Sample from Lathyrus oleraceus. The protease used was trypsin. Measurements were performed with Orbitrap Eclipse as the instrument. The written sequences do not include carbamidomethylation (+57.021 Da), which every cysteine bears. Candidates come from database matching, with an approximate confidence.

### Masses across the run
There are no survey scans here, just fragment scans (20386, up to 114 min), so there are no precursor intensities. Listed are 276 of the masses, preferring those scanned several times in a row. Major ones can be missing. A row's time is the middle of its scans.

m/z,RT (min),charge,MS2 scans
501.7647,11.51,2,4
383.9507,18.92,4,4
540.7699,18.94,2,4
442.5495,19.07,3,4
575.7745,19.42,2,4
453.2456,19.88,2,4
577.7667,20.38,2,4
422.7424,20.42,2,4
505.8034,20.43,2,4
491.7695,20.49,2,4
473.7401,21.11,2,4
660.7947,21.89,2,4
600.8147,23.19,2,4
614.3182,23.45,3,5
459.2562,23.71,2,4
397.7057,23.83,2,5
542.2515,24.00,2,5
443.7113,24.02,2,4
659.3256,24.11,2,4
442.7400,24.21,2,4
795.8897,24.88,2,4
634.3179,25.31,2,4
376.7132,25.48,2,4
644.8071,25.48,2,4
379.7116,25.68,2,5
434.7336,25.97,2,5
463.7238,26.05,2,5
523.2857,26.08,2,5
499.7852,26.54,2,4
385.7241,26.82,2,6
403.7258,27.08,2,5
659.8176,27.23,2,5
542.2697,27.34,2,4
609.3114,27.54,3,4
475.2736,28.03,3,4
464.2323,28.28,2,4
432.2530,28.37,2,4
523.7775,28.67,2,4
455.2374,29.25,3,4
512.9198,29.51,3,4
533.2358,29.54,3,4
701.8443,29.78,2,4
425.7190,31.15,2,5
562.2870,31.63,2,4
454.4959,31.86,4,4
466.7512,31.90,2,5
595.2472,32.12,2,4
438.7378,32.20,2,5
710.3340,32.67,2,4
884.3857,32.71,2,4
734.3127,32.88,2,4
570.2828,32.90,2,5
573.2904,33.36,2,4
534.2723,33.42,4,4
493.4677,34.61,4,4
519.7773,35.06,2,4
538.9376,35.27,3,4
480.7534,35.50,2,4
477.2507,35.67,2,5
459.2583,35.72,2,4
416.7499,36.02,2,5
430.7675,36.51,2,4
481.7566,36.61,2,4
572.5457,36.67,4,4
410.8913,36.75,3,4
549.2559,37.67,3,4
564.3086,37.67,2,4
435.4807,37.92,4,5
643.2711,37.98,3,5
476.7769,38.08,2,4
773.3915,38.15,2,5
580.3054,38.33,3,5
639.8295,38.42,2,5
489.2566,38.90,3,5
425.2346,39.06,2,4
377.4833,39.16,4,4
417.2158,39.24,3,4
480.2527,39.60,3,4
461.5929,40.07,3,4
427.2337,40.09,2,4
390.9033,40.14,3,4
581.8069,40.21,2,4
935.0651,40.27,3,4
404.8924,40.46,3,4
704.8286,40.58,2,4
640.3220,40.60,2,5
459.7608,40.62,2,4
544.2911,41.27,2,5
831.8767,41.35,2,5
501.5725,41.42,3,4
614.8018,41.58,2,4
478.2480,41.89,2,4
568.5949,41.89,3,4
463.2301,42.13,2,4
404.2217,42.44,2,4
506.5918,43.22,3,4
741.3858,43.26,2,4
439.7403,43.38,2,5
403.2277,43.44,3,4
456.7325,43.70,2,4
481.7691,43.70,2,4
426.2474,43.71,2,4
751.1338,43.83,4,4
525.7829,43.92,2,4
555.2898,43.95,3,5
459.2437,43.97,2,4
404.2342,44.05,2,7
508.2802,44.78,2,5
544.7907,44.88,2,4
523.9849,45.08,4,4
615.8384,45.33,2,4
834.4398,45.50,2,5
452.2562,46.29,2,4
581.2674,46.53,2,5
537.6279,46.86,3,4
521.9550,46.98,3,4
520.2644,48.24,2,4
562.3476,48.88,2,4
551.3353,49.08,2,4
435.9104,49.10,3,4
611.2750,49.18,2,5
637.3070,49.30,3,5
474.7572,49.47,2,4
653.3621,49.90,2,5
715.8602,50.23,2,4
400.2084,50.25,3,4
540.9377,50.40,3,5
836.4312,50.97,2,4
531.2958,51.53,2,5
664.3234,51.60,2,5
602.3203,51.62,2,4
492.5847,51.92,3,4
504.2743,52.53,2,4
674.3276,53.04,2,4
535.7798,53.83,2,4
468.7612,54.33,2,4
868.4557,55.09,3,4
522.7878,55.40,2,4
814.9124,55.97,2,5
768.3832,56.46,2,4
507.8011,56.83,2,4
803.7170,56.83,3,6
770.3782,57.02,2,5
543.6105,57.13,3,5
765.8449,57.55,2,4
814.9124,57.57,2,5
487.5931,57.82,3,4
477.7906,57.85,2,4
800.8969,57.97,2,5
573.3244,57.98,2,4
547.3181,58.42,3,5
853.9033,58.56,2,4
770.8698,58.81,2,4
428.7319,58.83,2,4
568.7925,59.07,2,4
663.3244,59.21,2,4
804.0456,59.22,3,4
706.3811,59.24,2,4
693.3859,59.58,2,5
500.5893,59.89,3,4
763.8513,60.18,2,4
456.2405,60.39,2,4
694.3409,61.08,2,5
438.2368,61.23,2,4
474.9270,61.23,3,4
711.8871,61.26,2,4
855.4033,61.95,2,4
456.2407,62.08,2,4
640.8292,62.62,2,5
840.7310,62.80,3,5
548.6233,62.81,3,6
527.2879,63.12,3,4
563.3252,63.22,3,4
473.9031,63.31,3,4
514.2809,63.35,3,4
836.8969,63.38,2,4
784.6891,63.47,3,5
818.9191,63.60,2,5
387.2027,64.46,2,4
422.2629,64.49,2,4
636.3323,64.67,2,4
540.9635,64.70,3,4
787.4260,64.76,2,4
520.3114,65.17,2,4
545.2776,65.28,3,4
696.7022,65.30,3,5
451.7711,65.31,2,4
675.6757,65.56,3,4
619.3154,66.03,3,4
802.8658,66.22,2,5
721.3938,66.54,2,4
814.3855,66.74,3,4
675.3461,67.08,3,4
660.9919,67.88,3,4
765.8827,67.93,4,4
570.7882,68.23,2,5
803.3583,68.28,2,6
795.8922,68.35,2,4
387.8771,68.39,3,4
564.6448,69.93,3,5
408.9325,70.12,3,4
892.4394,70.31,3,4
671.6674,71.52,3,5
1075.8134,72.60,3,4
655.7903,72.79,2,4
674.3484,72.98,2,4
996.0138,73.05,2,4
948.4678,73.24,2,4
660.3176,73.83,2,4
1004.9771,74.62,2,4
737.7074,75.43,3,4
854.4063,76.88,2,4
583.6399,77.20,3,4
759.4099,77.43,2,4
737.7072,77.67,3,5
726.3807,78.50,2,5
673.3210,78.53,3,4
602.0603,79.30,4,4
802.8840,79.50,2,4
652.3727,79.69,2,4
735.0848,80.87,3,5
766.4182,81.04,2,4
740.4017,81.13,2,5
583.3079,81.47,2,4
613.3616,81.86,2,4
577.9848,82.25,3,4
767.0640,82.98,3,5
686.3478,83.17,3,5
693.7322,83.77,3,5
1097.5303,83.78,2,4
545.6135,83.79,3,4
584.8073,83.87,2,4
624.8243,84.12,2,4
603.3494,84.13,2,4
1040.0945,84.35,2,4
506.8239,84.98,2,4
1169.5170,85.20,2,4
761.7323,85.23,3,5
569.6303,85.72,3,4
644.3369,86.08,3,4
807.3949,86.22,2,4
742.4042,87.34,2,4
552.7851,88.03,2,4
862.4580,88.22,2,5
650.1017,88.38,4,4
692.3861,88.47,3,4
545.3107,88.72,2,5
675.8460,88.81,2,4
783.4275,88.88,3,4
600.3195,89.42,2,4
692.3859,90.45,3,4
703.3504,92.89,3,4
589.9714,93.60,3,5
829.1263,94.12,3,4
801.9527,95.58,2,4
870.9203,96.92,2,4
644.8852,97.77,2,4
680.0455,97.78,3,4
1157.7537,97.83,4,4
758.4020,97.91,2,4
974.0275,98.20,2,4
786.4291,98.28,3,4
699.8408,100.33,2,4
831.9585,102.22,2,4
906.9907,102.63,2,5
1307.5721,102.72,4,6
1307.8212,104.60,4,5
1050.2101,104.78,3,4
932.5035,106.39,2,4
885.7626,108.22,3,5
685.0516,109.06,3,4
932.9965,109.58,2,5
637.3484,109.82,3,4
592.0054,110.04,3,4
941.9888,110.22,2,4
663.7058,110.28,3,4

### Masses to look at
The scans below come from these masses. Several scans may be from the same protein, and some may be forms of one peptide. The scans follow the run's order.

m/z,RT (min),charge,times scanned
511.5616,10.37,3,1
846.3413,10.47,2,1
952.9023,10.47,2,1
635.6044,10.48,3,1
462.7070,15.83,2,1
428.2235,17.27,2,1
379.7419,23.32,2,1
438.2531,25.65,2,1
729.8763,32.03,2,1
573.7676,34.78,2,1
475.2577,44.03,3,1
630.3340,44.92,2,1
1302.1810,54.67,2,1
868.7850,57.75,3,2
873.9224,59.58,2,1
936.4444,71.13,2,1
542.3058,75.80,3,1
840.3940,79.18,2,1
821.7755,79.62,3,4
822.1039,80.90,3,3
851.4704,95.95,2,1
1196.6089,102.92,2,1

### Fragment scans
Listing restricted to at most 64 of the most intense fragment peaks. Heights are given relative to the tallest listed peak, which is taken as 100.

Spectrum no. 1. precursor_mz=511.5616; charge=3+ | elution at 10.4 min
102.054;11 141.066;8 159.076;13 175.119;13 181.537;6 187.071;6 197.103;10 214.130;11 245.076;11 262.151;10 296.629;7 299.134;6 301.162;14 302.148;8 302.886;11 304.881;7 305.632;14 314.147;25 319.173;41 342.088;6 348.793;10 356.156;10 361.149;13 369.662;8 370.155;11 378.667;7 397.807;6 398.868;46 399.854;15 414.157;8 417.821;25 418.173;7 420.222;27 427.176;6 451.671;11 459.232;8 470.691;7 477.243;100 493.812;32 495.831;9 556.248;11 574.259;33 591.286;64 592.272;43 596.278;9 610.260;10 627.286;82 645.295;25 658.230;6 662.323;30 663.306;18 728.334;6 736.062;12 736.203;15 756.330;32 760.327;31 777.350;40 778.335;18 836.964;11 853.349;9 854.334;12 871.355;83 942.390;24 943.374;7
Identified fragments: 175.119 is y1; 262.151 is y2; 319.173 is y3; 420.222 is y4; 477.243 is y5; 591.286 is y6; 662.323 is y7; 777.350 is y8; 214.130 is b2; 301.162 is b3; 627.286 is b6; 314.147 is b6++; 756.330 is b7; 378.667 is b7++; 871.355 is b8; 942.390 is b9; 302.148 is y3-NH3; 459.232 is y5-H2O; 574.259 is y6-NH3; 645.295 is y7-NH3; 760.327 is y8-NH3; 197.103 is b2-NH3; 610.260 is b6-NH3; 305.632 is b6-NH3++; 369.662 is b7-H2O++; 370.155 is b7-NH3++; 853.349 is b8-H2O; 854.334 is b8-NH3; 427.176 is b8-H2O++; 728.334 is a7; 141.066 is internal-GT-H2O; 159.076 is internal-GT; 187.071 is internal-DA; 245.076 is internal-DE; 299.134 is internal-SPN; 102.054 is imm E
Leading candidate: GRSPNDEDANGTGSR [firm]

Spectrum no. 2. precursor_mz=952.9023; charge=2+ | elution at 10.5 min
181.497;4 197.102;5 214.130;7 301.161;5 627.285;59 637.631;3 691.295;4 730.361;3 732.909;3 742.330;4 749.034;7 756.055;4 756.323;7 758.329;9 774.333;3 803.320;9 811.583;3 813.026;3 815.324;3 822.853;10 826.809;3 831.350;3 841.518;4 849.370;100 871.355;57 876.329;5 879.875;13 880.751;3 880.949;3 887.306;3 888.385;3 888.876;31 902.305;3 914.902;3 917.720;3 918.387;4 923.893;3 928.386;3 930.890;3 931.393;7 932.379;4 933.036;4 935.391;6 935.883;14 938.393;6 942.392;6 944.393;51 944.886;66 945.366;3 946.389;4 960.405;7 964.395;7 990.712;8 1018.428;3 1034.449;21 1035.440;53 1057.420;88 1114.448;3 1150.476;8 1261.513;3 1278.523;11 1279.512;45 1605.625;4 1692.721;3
Relative to scan 1, the neutral mass is about 372.13 Da heavier. Recurring here: that scan's b2, b3, b6, b7, b8 and b9. Moved by the same mass: that scan's y3 to 691.295 (y6 here), y5 to 849.370 (y8 here), y7 to 1034.449 (y10 here).
Identified fragments: 691.295 is y6; 849.370 is y8; 1034.449 is y10; 1278.523 is y12; 214.130 is b2; 301.161 is b3; 627.285 is b6; 756.323 is b7; 871.355 is b8; 942.392 is b9; 774.333 is y7-H2O; 946.389 is y9-NH3; 197.102 is b2-NH3; 944.393 is precursor-NH3++
Leading candidate: GRSPNDEDANGTGSRENE [good]

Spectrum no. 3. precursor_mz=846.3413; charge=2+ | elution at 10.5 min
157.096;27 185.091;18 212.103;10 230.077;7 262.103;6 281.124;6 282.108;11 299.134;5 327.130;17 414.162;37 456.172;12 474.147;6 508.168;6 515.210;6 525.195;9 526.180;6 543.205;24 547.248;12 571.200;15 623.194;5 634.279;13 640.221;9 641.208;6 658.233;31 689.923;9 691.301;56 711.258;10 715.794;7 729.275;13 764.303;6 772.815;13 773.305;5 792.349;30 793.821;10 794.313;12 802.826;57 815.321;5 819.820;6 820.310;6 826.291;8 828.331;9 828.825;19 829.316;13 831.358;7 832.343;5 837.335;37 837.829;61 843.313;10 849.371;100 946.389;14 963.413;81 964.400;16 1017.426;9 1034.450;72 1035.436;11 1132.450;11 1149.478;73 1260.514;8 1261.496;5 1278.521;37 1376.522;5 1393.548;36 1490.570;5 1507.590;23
Relative to scan 2, this peptide measures about 213.12 Da lighter. The peaks in common include that scan's y6, y8, y10 and y12. Shifted by that mass: scan 2's b6 to 414.162 (b4 here), b7 to 543.205 (b5 here), b8 to 658.233 (b6 here), b9 to 729.275 (b7 here).
Identified fragments: 262.103 is y2; 547.248 is y4; 634.279 is y5; 691.301 is y6; 792.349 is y7; 849.371 is y8; 963.413 is y9; 1034.450 is y10; 1149.478 is y11; 1278.521 is y12; 1393.548 is y13; 1507.590 is y14; 802.826 is y15++; 185.091 is b2; 299.134 is b3; 414.162 is b4; 543.205 is b5; 658.233 is b6; 729.275 is b7; 843.313 is b8; 715.794 is b14++; 772.815 is b15++; 831.358 is y8-H2O; 832.343 is y8-NH3; 946.389 is y9-NH3; 1017.426 is y10-NH3; 1132.450 is y11-NH3; 1260.514 is y12-H2O; 1261.496 is y12-NH3; 1376.522 is y13-NH3; 1490.570 is y14-NH3; 793.821 is y15-H2O++; 794.313 is y15-NH3++; 281.124 is b3-H2O; 282.108 is b3-NH3; 525.195 is b5-H2O; 526.180 is b5-NH3; 640.221 is b6-H2O; 641.208 is b6-NH3; 711.258 is b7-H2O; 826.291 is b8-NH3; 764.303 is b15-NH3++; 157.096 is a2; 515.210 is a5; 815.321 is a8; 837.335 is precursor-H2O++; 837.829 is precursor-NH3++; 212.103 is internal-PN; 230.077 is internal-ND; 327.130 is internal-PND; 456.172 is internal-PNDE; 474.147 is internal-NDED; 571.200 is internal-PNDED
Leading candidate: SPNDEDANGTGSRENE [firm]

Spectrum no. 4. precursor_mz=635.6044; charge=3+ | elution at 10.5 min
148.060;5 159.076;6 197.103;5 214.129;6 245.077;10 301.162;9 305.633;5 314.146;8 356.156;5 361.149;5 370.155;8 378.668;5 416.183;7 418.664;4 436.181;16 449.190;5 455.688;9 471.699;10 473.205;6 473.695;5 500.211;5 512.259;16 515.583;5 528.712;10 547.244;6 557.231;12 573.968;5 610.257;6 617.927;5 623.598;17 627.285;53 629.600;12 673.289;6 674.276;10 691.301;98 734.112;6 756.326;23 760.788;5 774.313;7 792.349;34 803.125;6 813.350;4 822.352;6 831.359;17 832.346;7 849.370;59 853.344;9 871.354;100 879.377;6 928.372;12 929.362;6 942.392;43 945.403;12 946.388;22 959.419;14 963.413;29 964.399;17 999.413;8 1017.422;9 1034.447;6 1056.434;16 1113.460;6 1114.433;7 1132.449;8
The same neutral mass as scan 2, at another charge and at about the same time. The peaks in common include that scan's b3, b6, b7, b8, b9, y6, y8 and y10.
Identified fragments: 148.060 is y1; 547.244 is y4; 691.301 is y6; 792.349 is y7; 849.370 is y8; 963.413 is y9; 1034.447 is y10; 214.129 is b2; 301.162 is b3; 512.259 is b5; 627.285 is b6; 314.146 is b6++; 756.326 is b7; 378.668 is b7++; 871.354 is b8; 436.181 is b8++; 942.392 is b9; 471.699 is b9++; 1056.434 is b10; 1113.460 is b11; 557.231 is b11++; 822.352 is b16++; 879.377 is b17++; 245.077 is y2-NH3; 673.289 is y6-H2O; 674.276 is y6-NH3; 831.359 is y8-H2O; 832.346 is y8-NH3; 416.183 is y8-H2O++; 945.403 is y9-H2O; 946.388 is y9-NH3; 473.205 is y9-H2O++; 473.695 is y9-NH3++; 1017.422 is y10-NH3; 1132.449 is y11-NH3; 197.103 is b2-NH3; 610.257 is b6-NH3; 305.633 is b6-NH3++; 370.155 is b7-NH3++; 853.344 is b8-H2O; 813.350 is b16-H2O++; 629.600 is precursor-H2O+++; 159.076 is internal-GT
Leading candidate: GRSPNDEDANGTGSRENE [firm]

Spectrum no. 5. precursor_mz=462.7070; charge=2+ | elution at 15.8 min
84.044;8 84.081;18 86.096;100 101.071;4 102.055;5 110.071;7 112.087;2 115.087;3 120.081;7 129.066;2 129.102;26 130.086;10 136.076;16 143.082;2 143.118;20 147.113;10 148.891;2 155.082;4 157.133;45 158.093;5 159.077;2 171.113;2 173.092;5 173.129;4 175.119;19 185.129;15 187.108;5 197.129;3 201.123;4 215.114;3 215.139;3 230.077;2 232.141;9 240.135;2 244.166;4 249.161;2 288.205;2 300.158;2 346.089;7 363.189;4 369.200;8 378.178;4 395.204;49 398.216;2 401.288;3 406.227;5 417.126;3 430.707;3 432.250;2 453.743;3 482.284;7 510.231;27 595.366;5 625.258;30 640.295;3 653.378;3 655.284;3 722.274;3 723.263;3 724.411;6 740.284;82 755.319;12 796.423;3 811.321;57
Identified fragments: 175.119 is y1; 232.141 is y2; 395.204 is y3; 510.231 is y4; 625.258 is y5; 740.284 is y6; 811.321 is y7; 185.129 is b2; 300.158 is b3; 158.093 is y1-NH3; 215.114 is y2-NH3; 378.178 is y3-NH3; 722.274 is y6-H2O; 723.263 is y6-NH3; 157.133 is a2; 346.089 is internal-DDD; 417.126 is internal-ADDD; 86.096 is imm L/I; 112.087 is imm R-NH3; 136.076 is imm Y
Leading candidate: LADDDYGR [firm]

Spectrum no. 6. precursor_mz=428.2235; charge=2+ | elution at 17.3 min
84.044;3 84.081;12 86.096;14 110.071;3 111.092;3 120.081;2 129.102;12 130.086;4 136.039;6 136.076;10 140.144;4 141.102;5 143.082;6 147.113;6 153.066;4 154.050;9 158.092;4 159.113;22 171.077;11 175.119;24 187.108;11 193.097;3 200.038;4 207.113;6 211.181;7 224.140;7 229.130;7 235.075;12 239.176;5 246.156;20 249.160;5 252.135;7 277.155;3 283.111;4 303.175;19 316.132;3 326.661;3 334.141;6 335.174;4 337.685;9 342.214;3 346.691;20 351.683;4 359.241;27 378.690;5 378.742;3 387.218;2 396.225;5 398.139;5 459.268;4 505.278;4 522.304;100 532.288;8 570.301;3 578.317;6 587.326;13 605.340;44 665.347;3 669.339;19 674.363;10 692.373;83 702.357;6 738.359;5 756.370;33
Identified fragments: 175.119 is y1; 246.156 is y2; 359.241 is y3; 522.304 is y4; 669.339 is y5; 335.174 is y5++; 756.370 is y6; 378.690 is y6++; 187.108 is b2; 334.141 is b3; 158.092 is y1-NH3; 229.130 is y2-NH3; 342.214 is y3-NH3; 505.278 is y4-NH3; 605.340 is y5-CH4SO; 303.175 is y5-CH4SO++; 326.661 is y5-NH3++; 692.373 is y6-CH4SO; 738.359 is y6-H2O; 346.691 is y6-CH4SO++; 316.132 is b3-H2O; 159.113 is a2; 396.225 is precursor-CH4SO++; 235.075 is internal-SM(ox); 249.160 is internal-YI-CO; 277.155 is internal-YI; 398.139 is internal-SM(ox)Y; 86.096 is imm L/I; 136.076 is imm Y
Leading candidate: VSM(ox)YIAR [firm]

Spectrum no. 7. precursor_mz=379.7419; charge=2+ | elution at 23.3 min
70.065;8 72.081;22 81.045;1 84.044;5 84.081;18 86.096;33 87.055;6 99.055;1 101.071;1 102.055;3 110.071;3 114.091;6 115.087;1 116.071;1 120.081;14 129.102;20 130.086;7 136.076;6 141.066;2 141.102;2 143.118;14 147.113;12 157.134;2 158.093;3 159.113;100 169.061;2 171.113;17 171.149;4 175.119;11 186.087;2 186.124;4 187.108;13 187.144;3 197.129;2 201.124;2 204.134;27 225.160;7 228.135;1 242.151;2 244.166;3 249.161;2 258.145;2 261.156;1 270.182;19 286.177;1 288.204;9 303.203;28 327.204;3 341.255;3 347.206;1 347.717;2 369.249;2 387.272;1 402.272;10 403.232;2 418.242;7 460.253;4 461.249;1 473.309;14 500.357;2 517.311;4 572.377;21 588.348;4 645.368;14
Identified fragments: 147.113 is y1; 204.134 is y2; 303.203 is y3; 402.272 is y4; 473.309 is y5; 572.377 is y6; 187.108 is b2; 286.177 is b3; 129.102 is y1-H2O; 130.086 is y1-NH3; 186.124 is y2-H2O; 159.113 is a2; 143.118 is internal-VA-CO; 171.113 is internal-VA; 270.182 is internal-VVA; 327.204 is internal-AVVG; 369.249 is internal-VVAV; 72.081 is imm V; 84.081 is imm K-NH3
Leading candidate: SVVAVVGK [firm]

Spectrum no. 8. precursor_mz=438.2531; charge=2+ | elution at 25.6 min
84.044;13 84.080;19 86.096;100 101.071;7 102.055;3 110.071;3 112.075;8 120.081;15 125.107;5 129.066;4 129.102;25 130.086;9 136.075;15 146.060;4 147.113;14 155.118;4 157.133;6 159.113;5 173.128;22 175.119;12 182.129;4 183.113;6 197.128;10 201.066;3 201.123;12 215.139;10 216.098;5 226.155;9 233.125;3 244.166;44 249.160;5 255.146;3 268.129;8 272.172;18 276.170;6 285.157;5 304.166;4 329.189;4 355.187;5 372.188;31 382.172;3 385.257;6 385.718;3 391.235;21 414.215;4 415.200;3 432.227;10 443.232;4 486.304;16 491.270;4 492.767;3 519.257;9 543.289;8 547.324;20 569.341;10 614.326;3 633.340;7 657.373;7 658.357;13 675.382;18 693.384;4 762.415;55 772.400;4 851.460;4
Identified fragments: 147.113 is y1; 244.166 is y2; 391.235 is y3; 675.382 is y6; 762.415 is y7; 201.123 is b2; 372.188 is b4; 129.102 is y1-H2O; 130.086 is y1-NH3; 226.155 is y2-H2O; 486.304 is y4-H2O; 658.357 is y6-NH3; 183.113 is b2-H2O; 614.326 is b6-H2O; 173.128 is a2; 285.157 is internal-GNL; 432.227 is internal-GNLF; 84.080 is imm K-NH3; 86.096 is imm L/I; 120.081 is imm F
Leading candidate: ISGNLFPK [firm]

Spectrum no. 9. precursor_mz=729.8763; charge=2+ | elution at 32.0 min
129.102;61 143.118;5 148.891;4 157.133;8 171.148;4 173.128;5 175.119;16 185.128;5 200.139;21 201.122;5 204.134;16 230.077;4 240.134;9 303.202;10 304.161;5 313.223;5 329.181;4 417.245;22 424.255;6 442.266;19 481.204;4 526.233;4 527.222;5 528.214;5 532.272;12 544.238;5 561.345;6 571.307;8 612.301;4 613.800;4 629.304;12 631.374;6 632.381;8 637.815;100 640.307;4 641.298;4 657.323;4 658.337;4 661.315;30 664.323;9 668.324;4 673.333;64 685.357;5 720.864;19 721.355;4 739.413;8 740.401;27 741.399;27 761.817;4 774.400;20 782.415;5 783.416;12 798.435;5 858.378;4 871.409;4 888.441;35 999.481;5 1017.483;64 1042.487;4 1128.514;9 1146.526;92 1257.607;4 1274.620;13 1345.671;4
Identified fragments: 175.119 is y1; 304.161 is y2; 417.245 is y3; 532.272 is y4; 661.315 is y5; 774.400 is y6; 888.441 is y7; 1017.483 is y8; 1146.526 is y9; 1274.620 is y10; 637.815 is y10++; 673.333 is y11++; 185.128 is b2; 313.223 is b3; 442.266 is b4; 571.307 is b5; 685.357 is b6; 798.435 is b7; 871.409 is y7-NH3; 999.481 is y8-H2O; 1128.514 is y9-H2O; 629.304 is y10-NH3++; 664.323 is y11-H2O++; 424.255 is b4-H2O; 668.324 is b6-NH3; 157.133 is a2; 720.864 is precursor-H2O++; 721.355 is precursor-NH3++; 200.139 is internal-AK; 329.181 is internal-AKE
Leading candidate: IAKEENIEDIER [firm]

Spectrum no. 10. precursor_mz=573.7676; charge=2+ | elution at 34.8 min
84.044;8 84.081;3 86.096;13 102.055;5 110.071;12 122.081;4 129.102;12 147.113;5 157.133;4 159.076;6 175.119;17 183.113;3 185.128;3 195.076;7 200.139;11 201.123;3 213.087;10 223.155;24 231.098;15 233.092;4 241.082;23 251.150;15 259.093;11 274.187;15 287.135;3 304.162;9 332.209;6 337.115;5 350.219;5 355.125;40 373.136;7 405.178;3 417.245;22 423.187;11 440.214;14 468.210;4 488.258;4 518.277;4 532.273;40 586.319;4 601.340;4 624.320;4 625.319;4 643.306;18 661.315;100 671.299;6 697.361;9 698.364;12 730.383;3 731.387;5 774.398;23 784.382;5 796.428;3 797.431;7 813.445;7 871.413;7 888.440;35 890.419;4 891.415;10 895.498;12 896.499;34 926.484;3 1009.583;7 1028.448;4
Compared with scan 9, this peptide measures about 312.22 Da lighter. The peaks in common include scan 9's y1, y2, y3, y4, y5, y6 and y7. Shifted by that mass: that scan's b5 to 259.093 (b2 here), b6 to 373.136 (b3 here).
Identified fragments: 175.119 is y1; 304.162 is y2; 417.245 is y3; 532.273 is y4; 661.315 is y5; 774.398 is y6; 888.440 is y7; 259.093 is b2; 373.136 is b3; 287.135 is y2-NH3; 643.306 is y5-H2O; 871.413 is y7-NH3; 241.082 is b2-H2O; 355.125 is b3-H2O; 468.210 is b4-H2O; 102.055 is a1; 231.098 is a2; 84.044 is imm E-H2O; 86.096 is imm L/I
Leading candidate: EENIEDIER [firm]

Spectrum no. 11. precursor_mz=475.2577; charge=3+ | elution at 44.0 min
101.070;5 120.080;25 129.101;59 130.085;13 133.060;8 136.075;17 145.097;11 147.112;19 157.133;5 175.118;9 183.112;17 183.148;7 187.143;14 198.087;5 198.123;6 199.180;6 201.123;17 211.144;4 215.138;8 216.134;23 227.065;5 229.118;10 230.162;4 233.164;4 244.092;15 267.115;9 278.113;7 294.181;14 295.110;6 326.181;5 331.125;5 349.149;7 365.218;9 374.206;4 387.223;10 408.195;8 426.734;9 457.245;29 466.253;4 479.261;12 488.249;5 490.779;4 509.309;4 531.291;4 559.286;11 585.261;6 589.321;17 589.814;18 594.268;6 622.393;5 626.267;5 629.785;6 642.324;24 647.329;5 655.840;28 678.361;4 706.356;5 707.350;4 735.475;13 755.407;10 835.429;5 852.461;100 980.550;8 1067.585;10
Identified fragments: 147.112 is y1; 294.181 is y2; 365.218 is y3; 183.112 is y3++; 479.261 is y4; 642.324 is y5; 755.407 is y6; 852.461 is y7; 426.734 is y7++; 980.550 is y8; 490.779 is y8++; 1067.585 is y9; 655.840 is y11++; 229.118 is b2; 129.101 is y1-H2O; 130.085 is y1-NH3; 835.429 is y7-NH3; 589.321 is y10-H2O++; 589.814 is y10-NH3++; 647.329 is y11-NH3++; 201.123 is a2; 183.148 is internal-PI-CO; 198.123 is internal-SK-H2O; 211.144 is internal-PI; 216.134 is internal-SK; 244.092 is internal-DQ; 278.113 is internal-YN; 331.125 is internal-DQS; 349.149 is internal-YNA; 374.206 is internal-PIY; 488.249 is internal-PIYN; 559.286 is internal-PIYNA; 706.356 is internal-PIYNAF; 101.070 is imm Q; 120.080 is imm F; 136.075 is imm Y
Leading candidate: LDQSKPIYNAFK [firm]

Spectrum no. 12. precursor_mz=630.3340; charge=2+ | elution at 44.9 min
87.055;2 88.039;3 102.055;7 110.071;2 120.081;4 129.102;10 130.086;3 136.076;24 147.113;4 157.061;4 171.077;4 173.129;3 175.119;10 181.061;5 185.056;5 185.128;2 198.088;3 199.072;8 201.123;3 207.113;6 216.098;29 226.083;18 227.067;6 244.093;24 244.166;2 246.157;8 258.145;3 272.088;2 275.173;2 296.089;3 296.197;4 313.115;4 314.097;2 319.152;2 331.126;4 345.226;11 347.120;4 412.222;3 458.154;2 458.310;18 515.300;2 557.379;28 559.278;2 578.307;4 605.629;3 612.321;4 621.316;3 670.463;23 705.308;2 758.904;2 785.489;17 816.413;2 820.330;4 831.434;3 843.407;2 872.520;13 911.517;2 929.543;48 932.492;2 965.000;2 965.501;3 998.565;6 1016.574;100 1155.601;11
Identified fragments: 175.119 is y1; 246.157 is y2; 345.226 is y3; 458.310 is y4; 557.379 is y5; 670.463 is y6; 785.489 is y7; 872.520 is y8; 929.543 is y9; 1016.574 is y10; 244.093 is b2; 331.126 is b3; 998.565 is y10-H2O; 226.083 is b2-H2O; 227.067 is b2-NH3; 313.115 is b3-H2O; 314.097 is b3-NH3; 458.154 is b5-NH3; 87.055 is a1; 216.098 is a2; 347.120 is internal-SGSD; 88.039 is imm D; 102.055 is imm E
Leading candidate: NESGSDIVIVAR [firm]

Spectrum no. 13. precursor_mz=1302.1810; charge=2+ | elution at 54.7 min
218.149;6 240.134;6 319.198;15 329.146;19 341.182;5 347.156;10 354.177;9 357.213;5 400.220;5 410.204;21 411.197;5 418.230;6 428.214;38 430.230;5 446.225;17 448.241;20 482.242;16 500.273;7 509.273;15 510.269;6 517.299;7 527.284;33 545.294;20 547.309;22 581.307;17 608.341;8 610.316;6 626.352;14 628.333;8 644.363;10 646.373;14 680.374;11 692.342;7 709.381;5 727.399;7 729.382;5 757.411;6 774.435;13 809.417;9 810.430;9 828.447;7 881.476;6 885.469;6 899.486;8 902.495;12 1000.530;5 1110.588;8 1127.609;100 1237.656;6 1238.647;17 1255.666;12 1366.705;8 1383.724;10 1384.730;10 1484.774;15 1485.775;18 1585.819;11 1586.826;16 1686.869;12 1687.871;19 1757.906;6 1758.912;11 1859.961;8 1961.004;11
Identified fragments: 218.149 is y2; 319.198 is y3; 448.241 is y4; 547.309 is y5; 646.373 is y6; 774.435 is y7; 902.495 is y8; 1127.609 is y10; 1255.666 is y11; 1383.724 is y12; 1484.774 is y13; 1585.819 is y14; 1686.869 is y15; 1757.906 is y16; 347.156 is b4; 446.225 is b5; 545.294 is b6; 644.363 is b7; 430.230 is y4-H2O; 757.411 is y7-NH3; 885.469 is y8-NH3; 1110.588 is y10-NH3; 1237.656 is y11-H2O; 1238.647 is y11-NH3; 1366.705 is y12-NH3; 329.146 is b4-H2O; 428.214 is b5-H2O; 527.284 is b6-H2O; 626.352 is b7-H2O; 727.399 is b8-H2O; 828.447 is b9-H2O; 899.486 is b10-H2O; 1000.530 is b11-H2O; 418.230 is a5; 517.299 is a6; 354.177 is internal-QQP; 357.213 is internal-GTVV; 581.307 is internal-PQQQV; 680.374 is internal-PQQQVV; 1384.730 is y12 isotope; 1485.775 is y13 isotope; 1586.826 is y14 isotope; 1687.871 is y15 isotope; 1758.912 is y16 isotope
Leading candidate: STGTVVVTTATTTQQPQQQVVETAK [firm]

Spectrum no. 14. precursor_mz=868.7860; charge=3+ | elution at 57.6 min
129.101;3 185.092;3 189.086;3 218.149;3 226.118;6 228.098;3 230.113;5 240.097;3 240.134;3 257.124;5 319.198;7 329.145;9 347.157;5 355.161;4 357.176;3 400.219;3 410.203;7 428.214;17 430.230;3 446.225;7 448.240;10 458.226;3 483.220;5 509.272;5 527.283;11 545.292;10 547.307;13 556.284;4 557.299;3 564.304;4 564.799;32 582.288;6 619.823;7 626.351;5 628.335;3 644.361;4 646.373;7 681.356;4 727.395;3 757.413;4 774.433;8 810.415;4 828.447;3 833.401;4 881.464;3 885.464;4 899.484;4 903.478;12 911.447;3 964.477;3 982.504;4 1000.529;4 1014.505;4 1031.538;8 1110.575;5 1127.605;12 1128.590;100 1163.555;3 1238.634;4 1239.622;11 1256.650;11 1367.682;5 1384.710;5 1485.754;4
Compared with scan 13, the neutral mass is about 0.99 Da heavier. The peaks in common include that scan's b6, b7, y2, y3, y4, y5, y6 and y7. Shifted by that mass: that scan's y8 to 903.478, y10 to 1128.590, y11 to 1256.650, y12 to 1384.710, y13 to 1485.754.
Identified fragments: 218.149 is y2; 319.198 is y3; 448.240 is y4; 547.307 is y5; 646.373 is y6; 774.433 is y7; 903.478 is y8; 1031.538 is y9; 1128.590 is y10; 564.799 is y10++; 1256.650 is y11; 1384.710 is y12; 1485.754 is y13; 189.086 is b2; 347.157 is b4; 446.225 is b5; 545.292 is b6; 644.361 is b7; 129.101 is y1-H2O; 430.230 is y4-H2O; 757.413 is y7-NH3; 885.464 is y8-H2O; 1014.505 is y9-NH3; 1110.575 is y10-H2O; 556.284 is y10-NH3++; 1238.634 is y11-H2O; 1239.622 is y11-NH3; 619.823 is y11-H2O++; 1367.682 is y12-NH3; 228.098 is b3-H2O; 329.145 is b4-H2O; 428.214 is b5-H2O; 527.283 is b6-H2O; 626.351 is b7-H2O; 727.395 is b8-H2O; 828.447 is b9-H2O; 899.484 is b10-H2O; 1000.529 is b11-H2O; 226.118 is internal-QP; 230.113 is internal-TQ; 257.124 is internal-QQ; 355.161 is internal-PQQ(deam); 357.176 is internal-Q(deam)QV; 483.220 is internal-QPQQ(deam); 582.288 is internal-PQQ(deam)QV; 681.356 is internal-PQQ(deam)QVV
Leading candidate: STGTVVVTTATTTQQPQQ(deam)QVVETAK [good]

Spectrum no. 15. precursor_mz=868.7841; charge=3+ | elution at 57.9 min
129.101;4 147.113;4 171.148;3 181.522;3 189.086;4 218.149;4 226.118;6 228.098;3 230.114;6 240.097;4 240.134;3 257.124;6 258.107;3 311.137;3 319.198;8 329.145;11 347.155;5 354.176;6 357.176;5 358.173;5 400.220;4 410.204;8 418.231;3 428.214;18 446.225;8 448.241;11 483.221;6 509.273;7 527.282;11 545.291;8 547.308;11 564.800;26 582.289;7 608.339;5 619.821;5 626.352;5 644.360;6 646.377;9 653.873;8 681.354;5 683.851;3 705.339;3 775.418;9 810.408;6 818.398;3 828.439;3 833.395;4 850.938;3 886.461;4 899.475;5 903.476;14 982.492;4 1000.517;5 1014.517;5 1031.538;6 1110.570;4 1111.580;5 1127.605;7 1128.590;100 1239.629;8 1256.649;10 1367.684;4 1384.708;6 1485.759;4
Same precursor as scan 14 and at about the same time. A modification may sit on another residue here, which would move the fragments between the two sites. The peaks in common include scan 14's y6, y8, y9, y10, y10++, y11, y12 and y13.
Identified fragments: 147.113 is y1; 218.149 is y2; 319.198 is y3; 448.241 is y4; 547.308 is y5; 646.377 is y6; 775.418 is y7; 903.476 is y8; 1031.538 is y9; 1128.590 is y10; 564.800 is y10++; 1256.649 is y11; 1384.708 is y12; 1485.759 is y13; 189.086 is b2; 347.155 is b4; 446.225 is b5; 545.291 is b6; 644.360 is b7; 129.101 is y1-H2O; 1014.517 is y9-NH3; 1110.570 is y10-H2O; 1239.629 is y11-NH3; 619.821 is y11-H2O++; 1367.684 is y12-NH3; 683.851 is y12-H2O++; 228.098 is b3-H2O; 329.145 is b4-H2O; 428.214 is b5-H2O; 527.282 is b6-H2O; 626.352 is b7-H2O; 828.439 is b9-H2O; 899.475 is b10-H2O; 418.231 is a5; 226.118 is internal-QP; 230.114 is internal-TQ; 257.124 is internal-QQ; 258.107 is internal-QQ(deam); 354.176 is internal-QQP; 357.176 is internal-QQ(deam)V; 358.173 is internal-TQQ; 483.221 is internal-PQQQ(deam); 582.289 is internal-PQQQ(deam)V; 681.354 is internal-PQQQ(deam)VV; 1111.580 is y10-H2O isotope
Leading candidate: STGTVVVTTATTTQQPQQQ(deam)VVETAK [firm]

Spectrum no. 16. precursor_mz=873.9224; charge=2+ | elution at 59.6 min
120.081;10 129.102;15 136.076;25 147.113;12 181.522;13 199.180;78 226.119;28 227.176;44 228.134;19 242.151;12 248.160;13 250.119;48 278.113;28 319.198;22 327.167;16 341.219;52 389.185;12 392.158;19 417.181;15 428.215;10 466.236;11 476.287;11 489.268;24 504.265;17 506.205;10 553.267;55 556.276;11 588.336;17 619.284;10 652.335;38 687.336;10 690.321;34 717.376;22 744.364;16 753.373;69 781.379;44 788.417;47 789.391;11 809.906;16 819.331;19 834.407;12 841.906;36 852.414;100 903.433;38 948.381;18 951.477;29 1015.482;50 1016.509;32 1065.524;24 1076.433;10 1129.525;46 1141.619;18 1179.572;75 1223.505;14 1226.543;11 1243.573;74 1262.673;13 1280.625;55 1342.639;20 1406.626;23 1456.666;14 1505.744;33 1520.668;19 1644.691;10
Identified fragments: 147.113 is y1; 248.160 is y2; 319.198 is y3; 466.236 is y4; 553.267 is y5; 652.335 is y6; 781.379 is y7; 852.414 is y8; 1015.482 is y9; 1129.525 is y10; 1243.573 is y11; 1406.626 is y12; 1520.668 is y13; 227.176 is b2; 341.219 is b3; 129.102 is y1-H2O; 489.268 is y5-CH4SO; 588.336 is y6-CH4SO; 717.376 is y7-CH4SO; 788.417 is y8-CH4SO; 834.407 is y8-H2O; 951.477 is y9-CH4SO; 1065.524 is y10-CH4SO; 1179.572 is y11-CH4SO; 1226.543 is y11-NH3; 1342.639 is y12-CH4SO; 1456.666 is y13-CH4SO; 199.180 is a2; 228.134 is internal-LN; 250.119 is internal-NY-CO; 278.113 is internal-NY; 392.158 is internal-NYN; 136.076 is imm Y
Leading candidate: LLNYNNYAEVSM(ox)ATK [firm]

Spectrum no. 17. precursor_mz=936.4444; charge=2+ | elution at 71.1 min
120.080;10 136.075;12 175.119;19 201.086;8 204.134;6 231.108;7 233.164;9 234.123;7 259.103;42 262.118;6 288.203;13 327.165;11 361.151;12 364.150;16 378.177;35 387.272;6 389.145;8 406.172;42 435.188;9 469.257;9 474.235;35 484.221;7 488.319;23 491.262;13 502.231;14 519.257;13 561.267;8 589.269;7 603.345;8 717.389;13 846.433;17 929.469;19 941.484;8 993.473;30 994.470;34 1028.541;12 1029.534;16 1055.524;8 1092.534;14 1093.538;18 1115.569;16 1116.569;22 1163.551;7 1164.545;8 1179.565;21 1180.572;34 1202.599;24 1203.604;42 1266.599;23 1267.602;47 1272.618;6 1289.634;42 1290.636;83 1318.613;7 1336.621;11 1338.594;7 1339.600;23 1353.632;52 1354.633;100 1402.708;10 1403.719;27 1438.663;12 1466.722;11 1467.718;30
Identified fragments: 175.119 is y1; 288.203 is y2; 387.272 is y3; 488.319 is y4; 603.345 is y5; 717.389 is y6; 846.433 is y7; 993.473 is y8; 1092.534 is y9; 1179.565 is y10; 1266.599 is y11; 1353.632 is y12; 1466.722 is y13; 259.103 is b3; 406.172 is b4; 519.257 is b5; 929.469 is y8-CH4SO; 1028.541 is y9-CH4SO; 1115.569 is y10-CH4SO; 1202.599 is y11-CH4SO; 1289.634 is y12-CH4SO; 1402.708 is y13-CH4SO; 389.145 is b4-NH3; 502.231 is b5-NH3; 231.108 is a3; 378.177 is a4; 491.262 is a5; 120.080 is imm F; 994.470 is y8 isotope; 1093.538 is y9 isotope
Leading candidate: SGNFLSSSVM(ox)ENDTVLR [firm]

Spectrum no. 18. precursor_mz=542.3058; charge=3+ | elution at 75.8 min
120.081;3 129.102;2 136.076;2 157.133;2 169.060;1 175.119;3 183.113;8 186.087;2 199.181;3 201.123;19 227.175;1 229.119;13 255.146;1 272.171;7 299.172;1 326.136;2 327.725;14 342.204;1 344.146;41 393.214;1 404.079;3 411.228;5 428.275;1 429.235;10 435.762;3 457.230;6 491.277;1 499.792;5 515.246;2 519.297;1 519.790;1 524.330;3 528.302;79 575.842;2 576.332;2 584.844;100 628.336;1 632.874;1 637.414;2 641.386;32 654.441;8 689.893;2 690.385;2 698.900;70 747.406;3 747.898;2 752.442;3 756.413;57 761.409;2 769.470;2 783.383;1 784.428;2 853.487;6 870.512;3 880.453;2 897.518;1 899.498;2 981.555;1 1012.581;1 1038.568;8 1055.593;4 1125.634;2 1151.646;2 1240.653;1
Identified fragments: 175.119 is y1; 272.171 is y2; 428.275 is y3; 654.441 is y5; 327.725 is y5++; 769.470 is y6; 870.512 is y7; 435.762 is y7++; 499.792 is y8++; 1055.593 is y9; 528.302 is y9++; 584.844 is y10++; 641.386 is y11++; 698.900 is y12++; 756.413 is y13++; 229.119 is b2; 344.146 is b3; 457.230 is b4; 255.146 is y2-NH3; 524.330 is y4-NH3; 637.414 is y5-NH3; 752.442 is y6-NH3; 853.487 is y7-NH3; 981.555 is y8-NH3; 491.277 is y8-NH3++; 1038.568 is y9-NH3; 519.297 is y9-H2O++; 519.790 is y9-NH3++; 1151.646 is y10-NH3; 575.842 is y10-H2O++; 576.332 is y10-NH3++; 632.874 is y11-NH3++; 689.893 is y12-H2O++; 690.385 is y12-NH3++; 747.406 is y13-H2O++; 747.898 is y13-NH3++; 326.136 is b3-H2O; 201.123 is a2; 429.235 is a4; 186.087 is internal-GQ; 199.181 is internal-II-CO; 227.175 is internal-II; 299.172 is internal-IGQ; 342.204 is internal-DII
Leading candidate: LDDIIGQTDLLRPR [firm]

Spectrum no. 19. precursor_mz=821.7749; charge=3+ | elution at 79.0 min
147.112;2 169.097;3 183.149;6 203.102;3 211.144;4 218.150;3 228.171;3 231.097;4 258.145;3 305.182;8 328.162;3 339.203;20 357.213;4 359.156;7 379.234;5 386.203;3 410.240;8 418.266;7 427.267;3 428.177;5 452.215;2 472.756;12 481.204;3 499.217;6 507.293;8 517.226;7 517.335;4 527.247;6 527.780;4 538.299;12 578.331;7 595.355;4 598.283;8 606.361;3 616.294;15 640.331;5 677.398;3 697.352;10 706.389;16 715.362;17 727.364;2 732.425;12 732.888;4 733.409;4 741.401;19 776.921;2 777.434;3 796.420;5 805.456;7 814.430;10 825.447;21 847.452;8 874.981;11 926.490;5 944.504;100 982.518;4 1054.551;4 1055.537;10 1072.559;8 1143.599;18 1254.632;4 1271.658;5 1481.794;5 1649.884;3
Identified fragments: 147.112 is y1; 218.150 is y2; 305.182 is y3; 418.266 is y4; 517.335 is y5; 732.425 is y7; 847.452 is y8; 944.504 is y9; 472.756 is y9++; 1072.559 is y10; 1143.599 is y11; 1271.658 is y12; 1481.794 is y14; 741.401 is y14++; 776.921 is y15++; 1649.884 is y16; 825.447 is y16++; 874.981 is y17++; 231.097 is b2; 359.156 is b3; 517.226 is b5; 616.294 is b6; 715.362 is b7; 814.430 is b8; 982.518 is b10; 926.490 is y9-H2O; 1054.551 is y10-H2O; 1055.537 is y10-NH3; 527.780 is y10-H2O++; 1254.632 is y12-NH3; 732.888 is y14-NH3++; 428.177 is b4-H2O; 499.217 is b5-H2O; 598.283 is b6-H2O; 697.352 is b7-H2O; 796.420 is b8-H2O; 203.102 is a2; 169.097 is internal-PA; 183.149 is internal-PL-CO; 211.144 is internal-PL; 258.145 is internal-SAV; 328.162 is internal-QAQ; 339.203 is internal-PLQ; 357.213 is internal-SAVV; 379.234 is internal-PAPL; 386.203 is internal-QSAV; 410.240 is internal-APLQ; 507.293 is internal-PAPLQ; 527.247 is internal-PDSQV; 538.299 is internal-PLQAQ; 578.331 is internal-PAPLQA; 640.331 is internal-PDSQVL
Leading candidate: TEQSAVVVPAPLQAQPDSQVLSAK [firm]

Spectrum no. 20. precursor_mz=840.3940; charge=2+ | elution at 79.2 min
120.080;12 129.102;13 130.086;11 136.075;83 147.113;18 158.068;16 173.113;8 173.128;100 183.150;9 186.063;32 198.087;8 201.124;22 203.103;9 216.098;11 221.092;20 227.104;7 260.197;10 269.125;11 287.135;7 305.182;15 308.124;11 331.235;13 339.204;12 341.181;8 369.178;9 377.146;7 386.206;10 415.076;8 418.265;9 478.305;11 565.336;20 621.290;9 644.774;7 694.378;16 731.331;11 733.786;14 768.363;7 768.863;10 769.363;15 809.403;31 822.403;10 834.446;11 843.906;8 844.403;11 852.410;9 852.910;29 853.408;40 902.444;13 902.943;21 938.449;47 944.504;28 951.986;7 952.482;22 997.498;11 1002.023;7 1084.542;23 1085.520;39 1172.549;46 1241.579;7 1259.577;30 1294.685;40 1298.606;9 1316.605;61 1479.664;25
Identified fragments: 147.113 is y1; 260.197 is y2; 331.235 is y3; 478.305 is y4; 565.336 is y5; 694.378 is y6; 809.403 is y7; 938.449 is y8; 1085.520 is y9; 1172.549 is y10; 1259.577 is y11; 1316.605 is y12; 1479.664 is y13; 201.124 is b2; 129.102 is y1-H2O; 130.086 is y1-NH3; 1241.579 is y11-H2O; 621.290 is y11-H2O++; 731.331 is y13-H2O++; 173.128 is a2; 221.092 is internal-YG; 308.124 is internal-YGS; 120.080 is imm F; 136.075 is imm Y
Leading candidate: SIYGSSFEDESFALK [firm]

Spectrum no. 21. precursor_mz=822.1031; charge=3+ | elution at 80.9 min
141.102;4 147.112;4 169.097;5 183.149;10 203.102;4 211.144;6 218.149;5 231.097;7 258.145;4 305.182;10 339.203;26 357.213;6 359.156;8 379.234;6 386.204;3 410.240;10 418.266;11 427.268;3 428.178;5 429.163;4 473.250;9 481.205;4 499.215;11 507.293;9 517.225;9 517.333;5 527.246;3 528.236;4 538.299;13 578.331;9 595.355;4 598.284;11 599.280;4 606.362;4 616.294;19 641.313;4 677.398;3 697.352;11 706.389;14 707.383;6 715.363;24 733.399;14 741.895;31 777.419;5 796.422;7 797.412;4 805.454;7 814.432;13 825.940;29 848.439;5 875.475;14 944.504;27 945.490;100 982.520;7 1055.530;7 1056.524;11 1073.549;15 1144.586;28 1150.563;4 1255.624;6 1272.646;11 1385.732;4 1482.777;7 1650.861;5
Against scan 19, this peptide measures about 0.98 Da heavier. Shared peaks include scan 19's b7, b8, b10, y1, y2, y3, y4 and y5. Shifted by that mass, divided by the ion's charge: scan 19's y8 to 848.439, y9 to 945.490, y9++ to 473.250, y10 to 1073.549, y11 to 1144.586.
Identified fragments: 147.112 is y1; 218.149 is y2; 305.182 is y3; 418.266 is y4; 517.333 is y5; 848.439 is y8; 945.490 is y9; 473.250 is y9++; 1073.549 is y10; 1144.586 is y11; 1272.646 is y12; 1385.732 is y13; 1482.777 is y14; 741.895 is y14++; 777.419 is y15++; 1650.861 is y16; 825.940 is y16++; 875.475 is y17++; 231.097 is b2; 359.156 is b3; 517.225 is b5; 616.294 is b6; 715.363 is b7; 814.432 is b8; 982.520 is b10; 1055.530 is y10-H2O; 1056.524 is y10-NH3; 1255.624 is y12-NH3; 428.178 is b4-H2O; 429.163 is b4-NH3; 499.215 is b5-H2O; 598.284 is b6-H2O; 697.352 is b7-H2O; 796.422 is b8-H2O; 797.412 is b8-NH3; 203.102 is a2; 141.102 is internal-PA-CO; 169.097 is internal-PA; 183.149 is internal-PL-CO; 211.144 is internal-PL; 258.145 is internal-SAV; 339.203 is internal-PLQ; 357.213 is internal-SAVV; 379.234 is internal-PAPL; 386.204 is internal-QSAV; 410.240 is internal-APLQ; 507.293 is internal-PAPLQ; 538.299 is internal-PLQAQ; 578.331 is internal-PAPLQA; 641.313 is internal-PDSQ(deam)VL
Leading candidate: TEQSAVVVPAPLQAQPDSQ(deam)VLSAK [good]

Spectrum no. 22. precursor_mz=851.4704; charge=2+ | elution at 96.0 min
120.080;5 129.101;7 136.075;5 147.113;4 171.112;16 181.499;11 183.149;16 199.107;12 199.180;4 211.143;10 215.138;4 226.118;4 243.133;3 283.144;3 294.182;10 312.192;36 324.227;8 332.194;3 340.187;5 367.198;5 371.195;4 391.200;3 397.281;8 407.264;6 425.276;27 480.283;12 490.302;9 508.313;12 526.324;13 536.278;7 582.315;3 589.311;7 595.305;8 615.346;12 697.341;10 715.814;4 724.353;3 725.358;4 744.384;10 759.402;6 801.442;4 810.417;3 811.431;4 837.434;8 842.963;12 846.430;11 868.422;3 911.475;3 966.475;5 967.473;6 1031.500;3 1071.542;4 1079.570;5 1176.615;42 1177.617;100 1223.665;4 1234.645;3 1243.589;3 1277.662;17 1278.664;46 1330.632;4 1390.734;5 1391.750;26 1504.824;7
Identified fragments: 147.113 is y1; 367.198 is y3; 480.283 is y4; 595.305 is y5; 724.353 is y6; 837.434 is y7; 966.475 is y8; 1079.570 is y9; 1176.615 is y10; 1277.662 is y11; 1390.734 is y12; 199.107 is b2; 312.192 is b3; 425.276 is b4; 526.324 is b5; 129.101 is y1-H2O; 294.182 is b3-H2O; 407.264 is b4-H2O; 508.313 is b5-H2O; 171.112 is a2; 397.281 is a4; 842.963 is precursor-NH3++; 324.227 is internal-PIL; 340.187 is internal-PLE; 582.315 is internal-PLELE; 697.341 is internal-PLELED; 136.075 is imm Y
Leading candidate: TPILTPLELEDIGYK [firm]

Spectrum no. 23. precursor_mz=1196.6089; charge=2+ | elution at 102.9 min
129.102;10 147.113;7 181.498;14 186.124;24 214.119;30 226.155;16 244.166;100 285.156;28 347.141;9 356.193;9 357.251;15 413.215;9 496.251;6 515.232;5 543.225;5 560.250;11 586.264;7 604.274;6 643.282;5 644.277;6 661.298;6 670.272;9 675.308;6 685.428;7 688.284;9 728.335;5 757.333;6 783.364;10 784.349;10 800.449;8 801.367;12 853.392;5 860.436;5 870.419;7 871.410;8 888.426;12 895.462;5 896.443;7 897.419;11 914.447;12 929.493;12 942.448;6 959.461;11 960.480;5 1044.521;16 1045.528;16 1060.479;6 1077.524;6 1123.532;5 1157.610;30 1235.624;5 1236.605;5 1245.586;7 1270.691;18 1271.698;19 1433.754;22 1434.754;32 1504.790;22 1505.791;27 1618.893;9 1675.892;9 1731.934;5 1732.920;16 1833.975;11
Identified fragments: 147.113 is y1; 244.166 is y2; 357.251 is y3; 685.428 is y6; 800.449 is y7; 929.493 is y8; 1044.521 is y9; 1157.610 is y10; 1270.691 is y11; 1433.754 is y12; 1504.790 is y13; 214.119 is b2; 285.156 is b3; 356.193 is b4; 413.215 is b5; 560.250 is b6; 661.298 is b7; 888.426 is b10; 959.461 is b11; 129.102 is y1-H2O; 226.155 is y2-H2O; 1045.528 is y20-H2O++; 496.251 is b6-CH4SO; 543.225 is b6-NH3; 643.282 is b7-H2O; 644.277 is b7-NH3; 757.333 is b9-H2O; 870.419 is b10-H2O; 895.462 is b11-CH4SO; 186.124 is a2; 347.141 is internal-AAGM(ox); 1271.698 is y11 isotope; 1434.754 is y12 isotope; 1505.791 is y13 isotope
Leading candidate: NVAAGM(ox)TGGLAYILDEDNTLIPK [firm]

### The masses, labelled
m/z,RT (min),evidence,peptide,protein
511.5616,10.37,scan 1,GRSPNDEDANGTGSR,Uncharacterized protein (A0A9D4WFA7)
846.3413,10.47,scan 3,SPNDEDANGTGSRENE,Uncharacterized protein (A0A9D4WFA7)
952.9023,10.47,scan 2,GRSPNDEDANGTGSRENE,Uncharacterized protein (A0A9D4WFA7)
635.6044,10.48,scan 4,GRSPNDEDANGTGSRENE,Uncharacterized protein (A0A9D4WFA7)
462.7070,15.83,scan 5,LADDDYGR,Fructokinase-like 2 (A0A9D4YIK8)
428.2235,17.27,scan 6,VSM(ox)YIAR,glutamate synthase (ferredoxin) (A0A9D4XTP6)
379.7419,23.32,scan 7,SVVAVVGK,TraB domain-containing protein (A0A9D5A1T1)
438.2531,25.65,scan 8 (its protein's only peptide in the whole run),ISGNLFPK,Nudix hydrolase domain-containing protein (A0A9D4ZT31) (rests on one peptide)
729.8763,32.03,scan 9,IAKEENIEDIER,glutamate synthase (ferredoxin) (A0A9D4XTP6)
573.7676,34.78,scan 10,EENIEDIER,glutamate synthase (ferredoxin) (A0A9D4XTP6)
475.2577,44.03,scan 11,LDQSKPIYNAFK,oligopeptidase A (A0A9D5BCB2)
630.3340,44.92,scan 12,NESGSDIVIVAR,Isocitrate lyase (A0A9D4Y552)
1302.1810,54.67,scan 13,STGTVVVTTATTTQQPQQQVVETAK,Uncharacterized protein (A0A9D4WFA7)
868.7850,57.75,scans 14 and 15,STGTVVVTTATTTQQPQQQ(deam)VVETAK,Uncharacterized protein (A0A9D4WFA7)
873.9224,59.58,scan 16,LLNYNNYAEVSM(ox)ATK,oligopeptidase A (A0A9D5BCB2)
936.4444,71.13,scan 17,SGNFLSSSVM(ox)ENDTVLR,glutamate synthase (ferredoxin) (A0A9D4XTP6)
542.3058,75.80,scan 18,LDDIIGQTDLLRPR,glutamate synthase (ferredoxin) (A0A9D4XTP6)
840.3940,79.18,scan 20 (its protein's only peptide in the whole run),SIYGSSFEDESFALK,Peptidyl-prolyl cis-trans isomerase (A0A9D5AUD9) (rests on one peptide)
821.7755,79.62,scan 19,TEQSAVVVPAPLQAQPDSQVLSAK,Uncharacterized protein (A0A9D4WFA7)
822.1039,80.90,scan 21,TEQSAVVVPAPLQAQPDSQ(deam)VLSAK,Uncharacterized protein (A0A9D4WFA7)
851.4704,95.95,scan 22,TPILTPLELEDIGYK,Isocitrate lyase (A0A9D4Y552)
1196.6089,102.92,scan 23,NVAAGM(ox)TGGLAYILDEDNTLIPK,glutamate synthase (ferredoxin) (A0A9D4XTP6)

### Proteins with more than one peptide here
- Scans 1, 2, 3, 4, 13, 14, 15, 19 and 21: 5 peptides of Uncharacterized protein (KIW84_064789, A0A9D4WFA7). These scans cover residues 31-55, 102-125 and 158-175 of its 175 residues.
- Scans 6, 9, 10, 17, 18 and 23: 6 peptides of glutamate synthase (ferredoxin) (KIW84_032656, A0A9D4XTP6). These scans cover residues 234-245, 532-548, 1078-1084, 1287-1300 and 1513-1535 of its 1616 residues.
- Scans 11 and 16: 2 peptides of oligopeptidase A (KIW84_023900, A0A9D5BCB2). These scans cover residues 193-204 and 367-381 of its 787 residues.
- Scans 12 and 22: 2 peptides of Isocitrate lyase (KIW84_036284, A0A9D4Y552). These scans cover residues 224-235 and 296-310 of its 519 residues.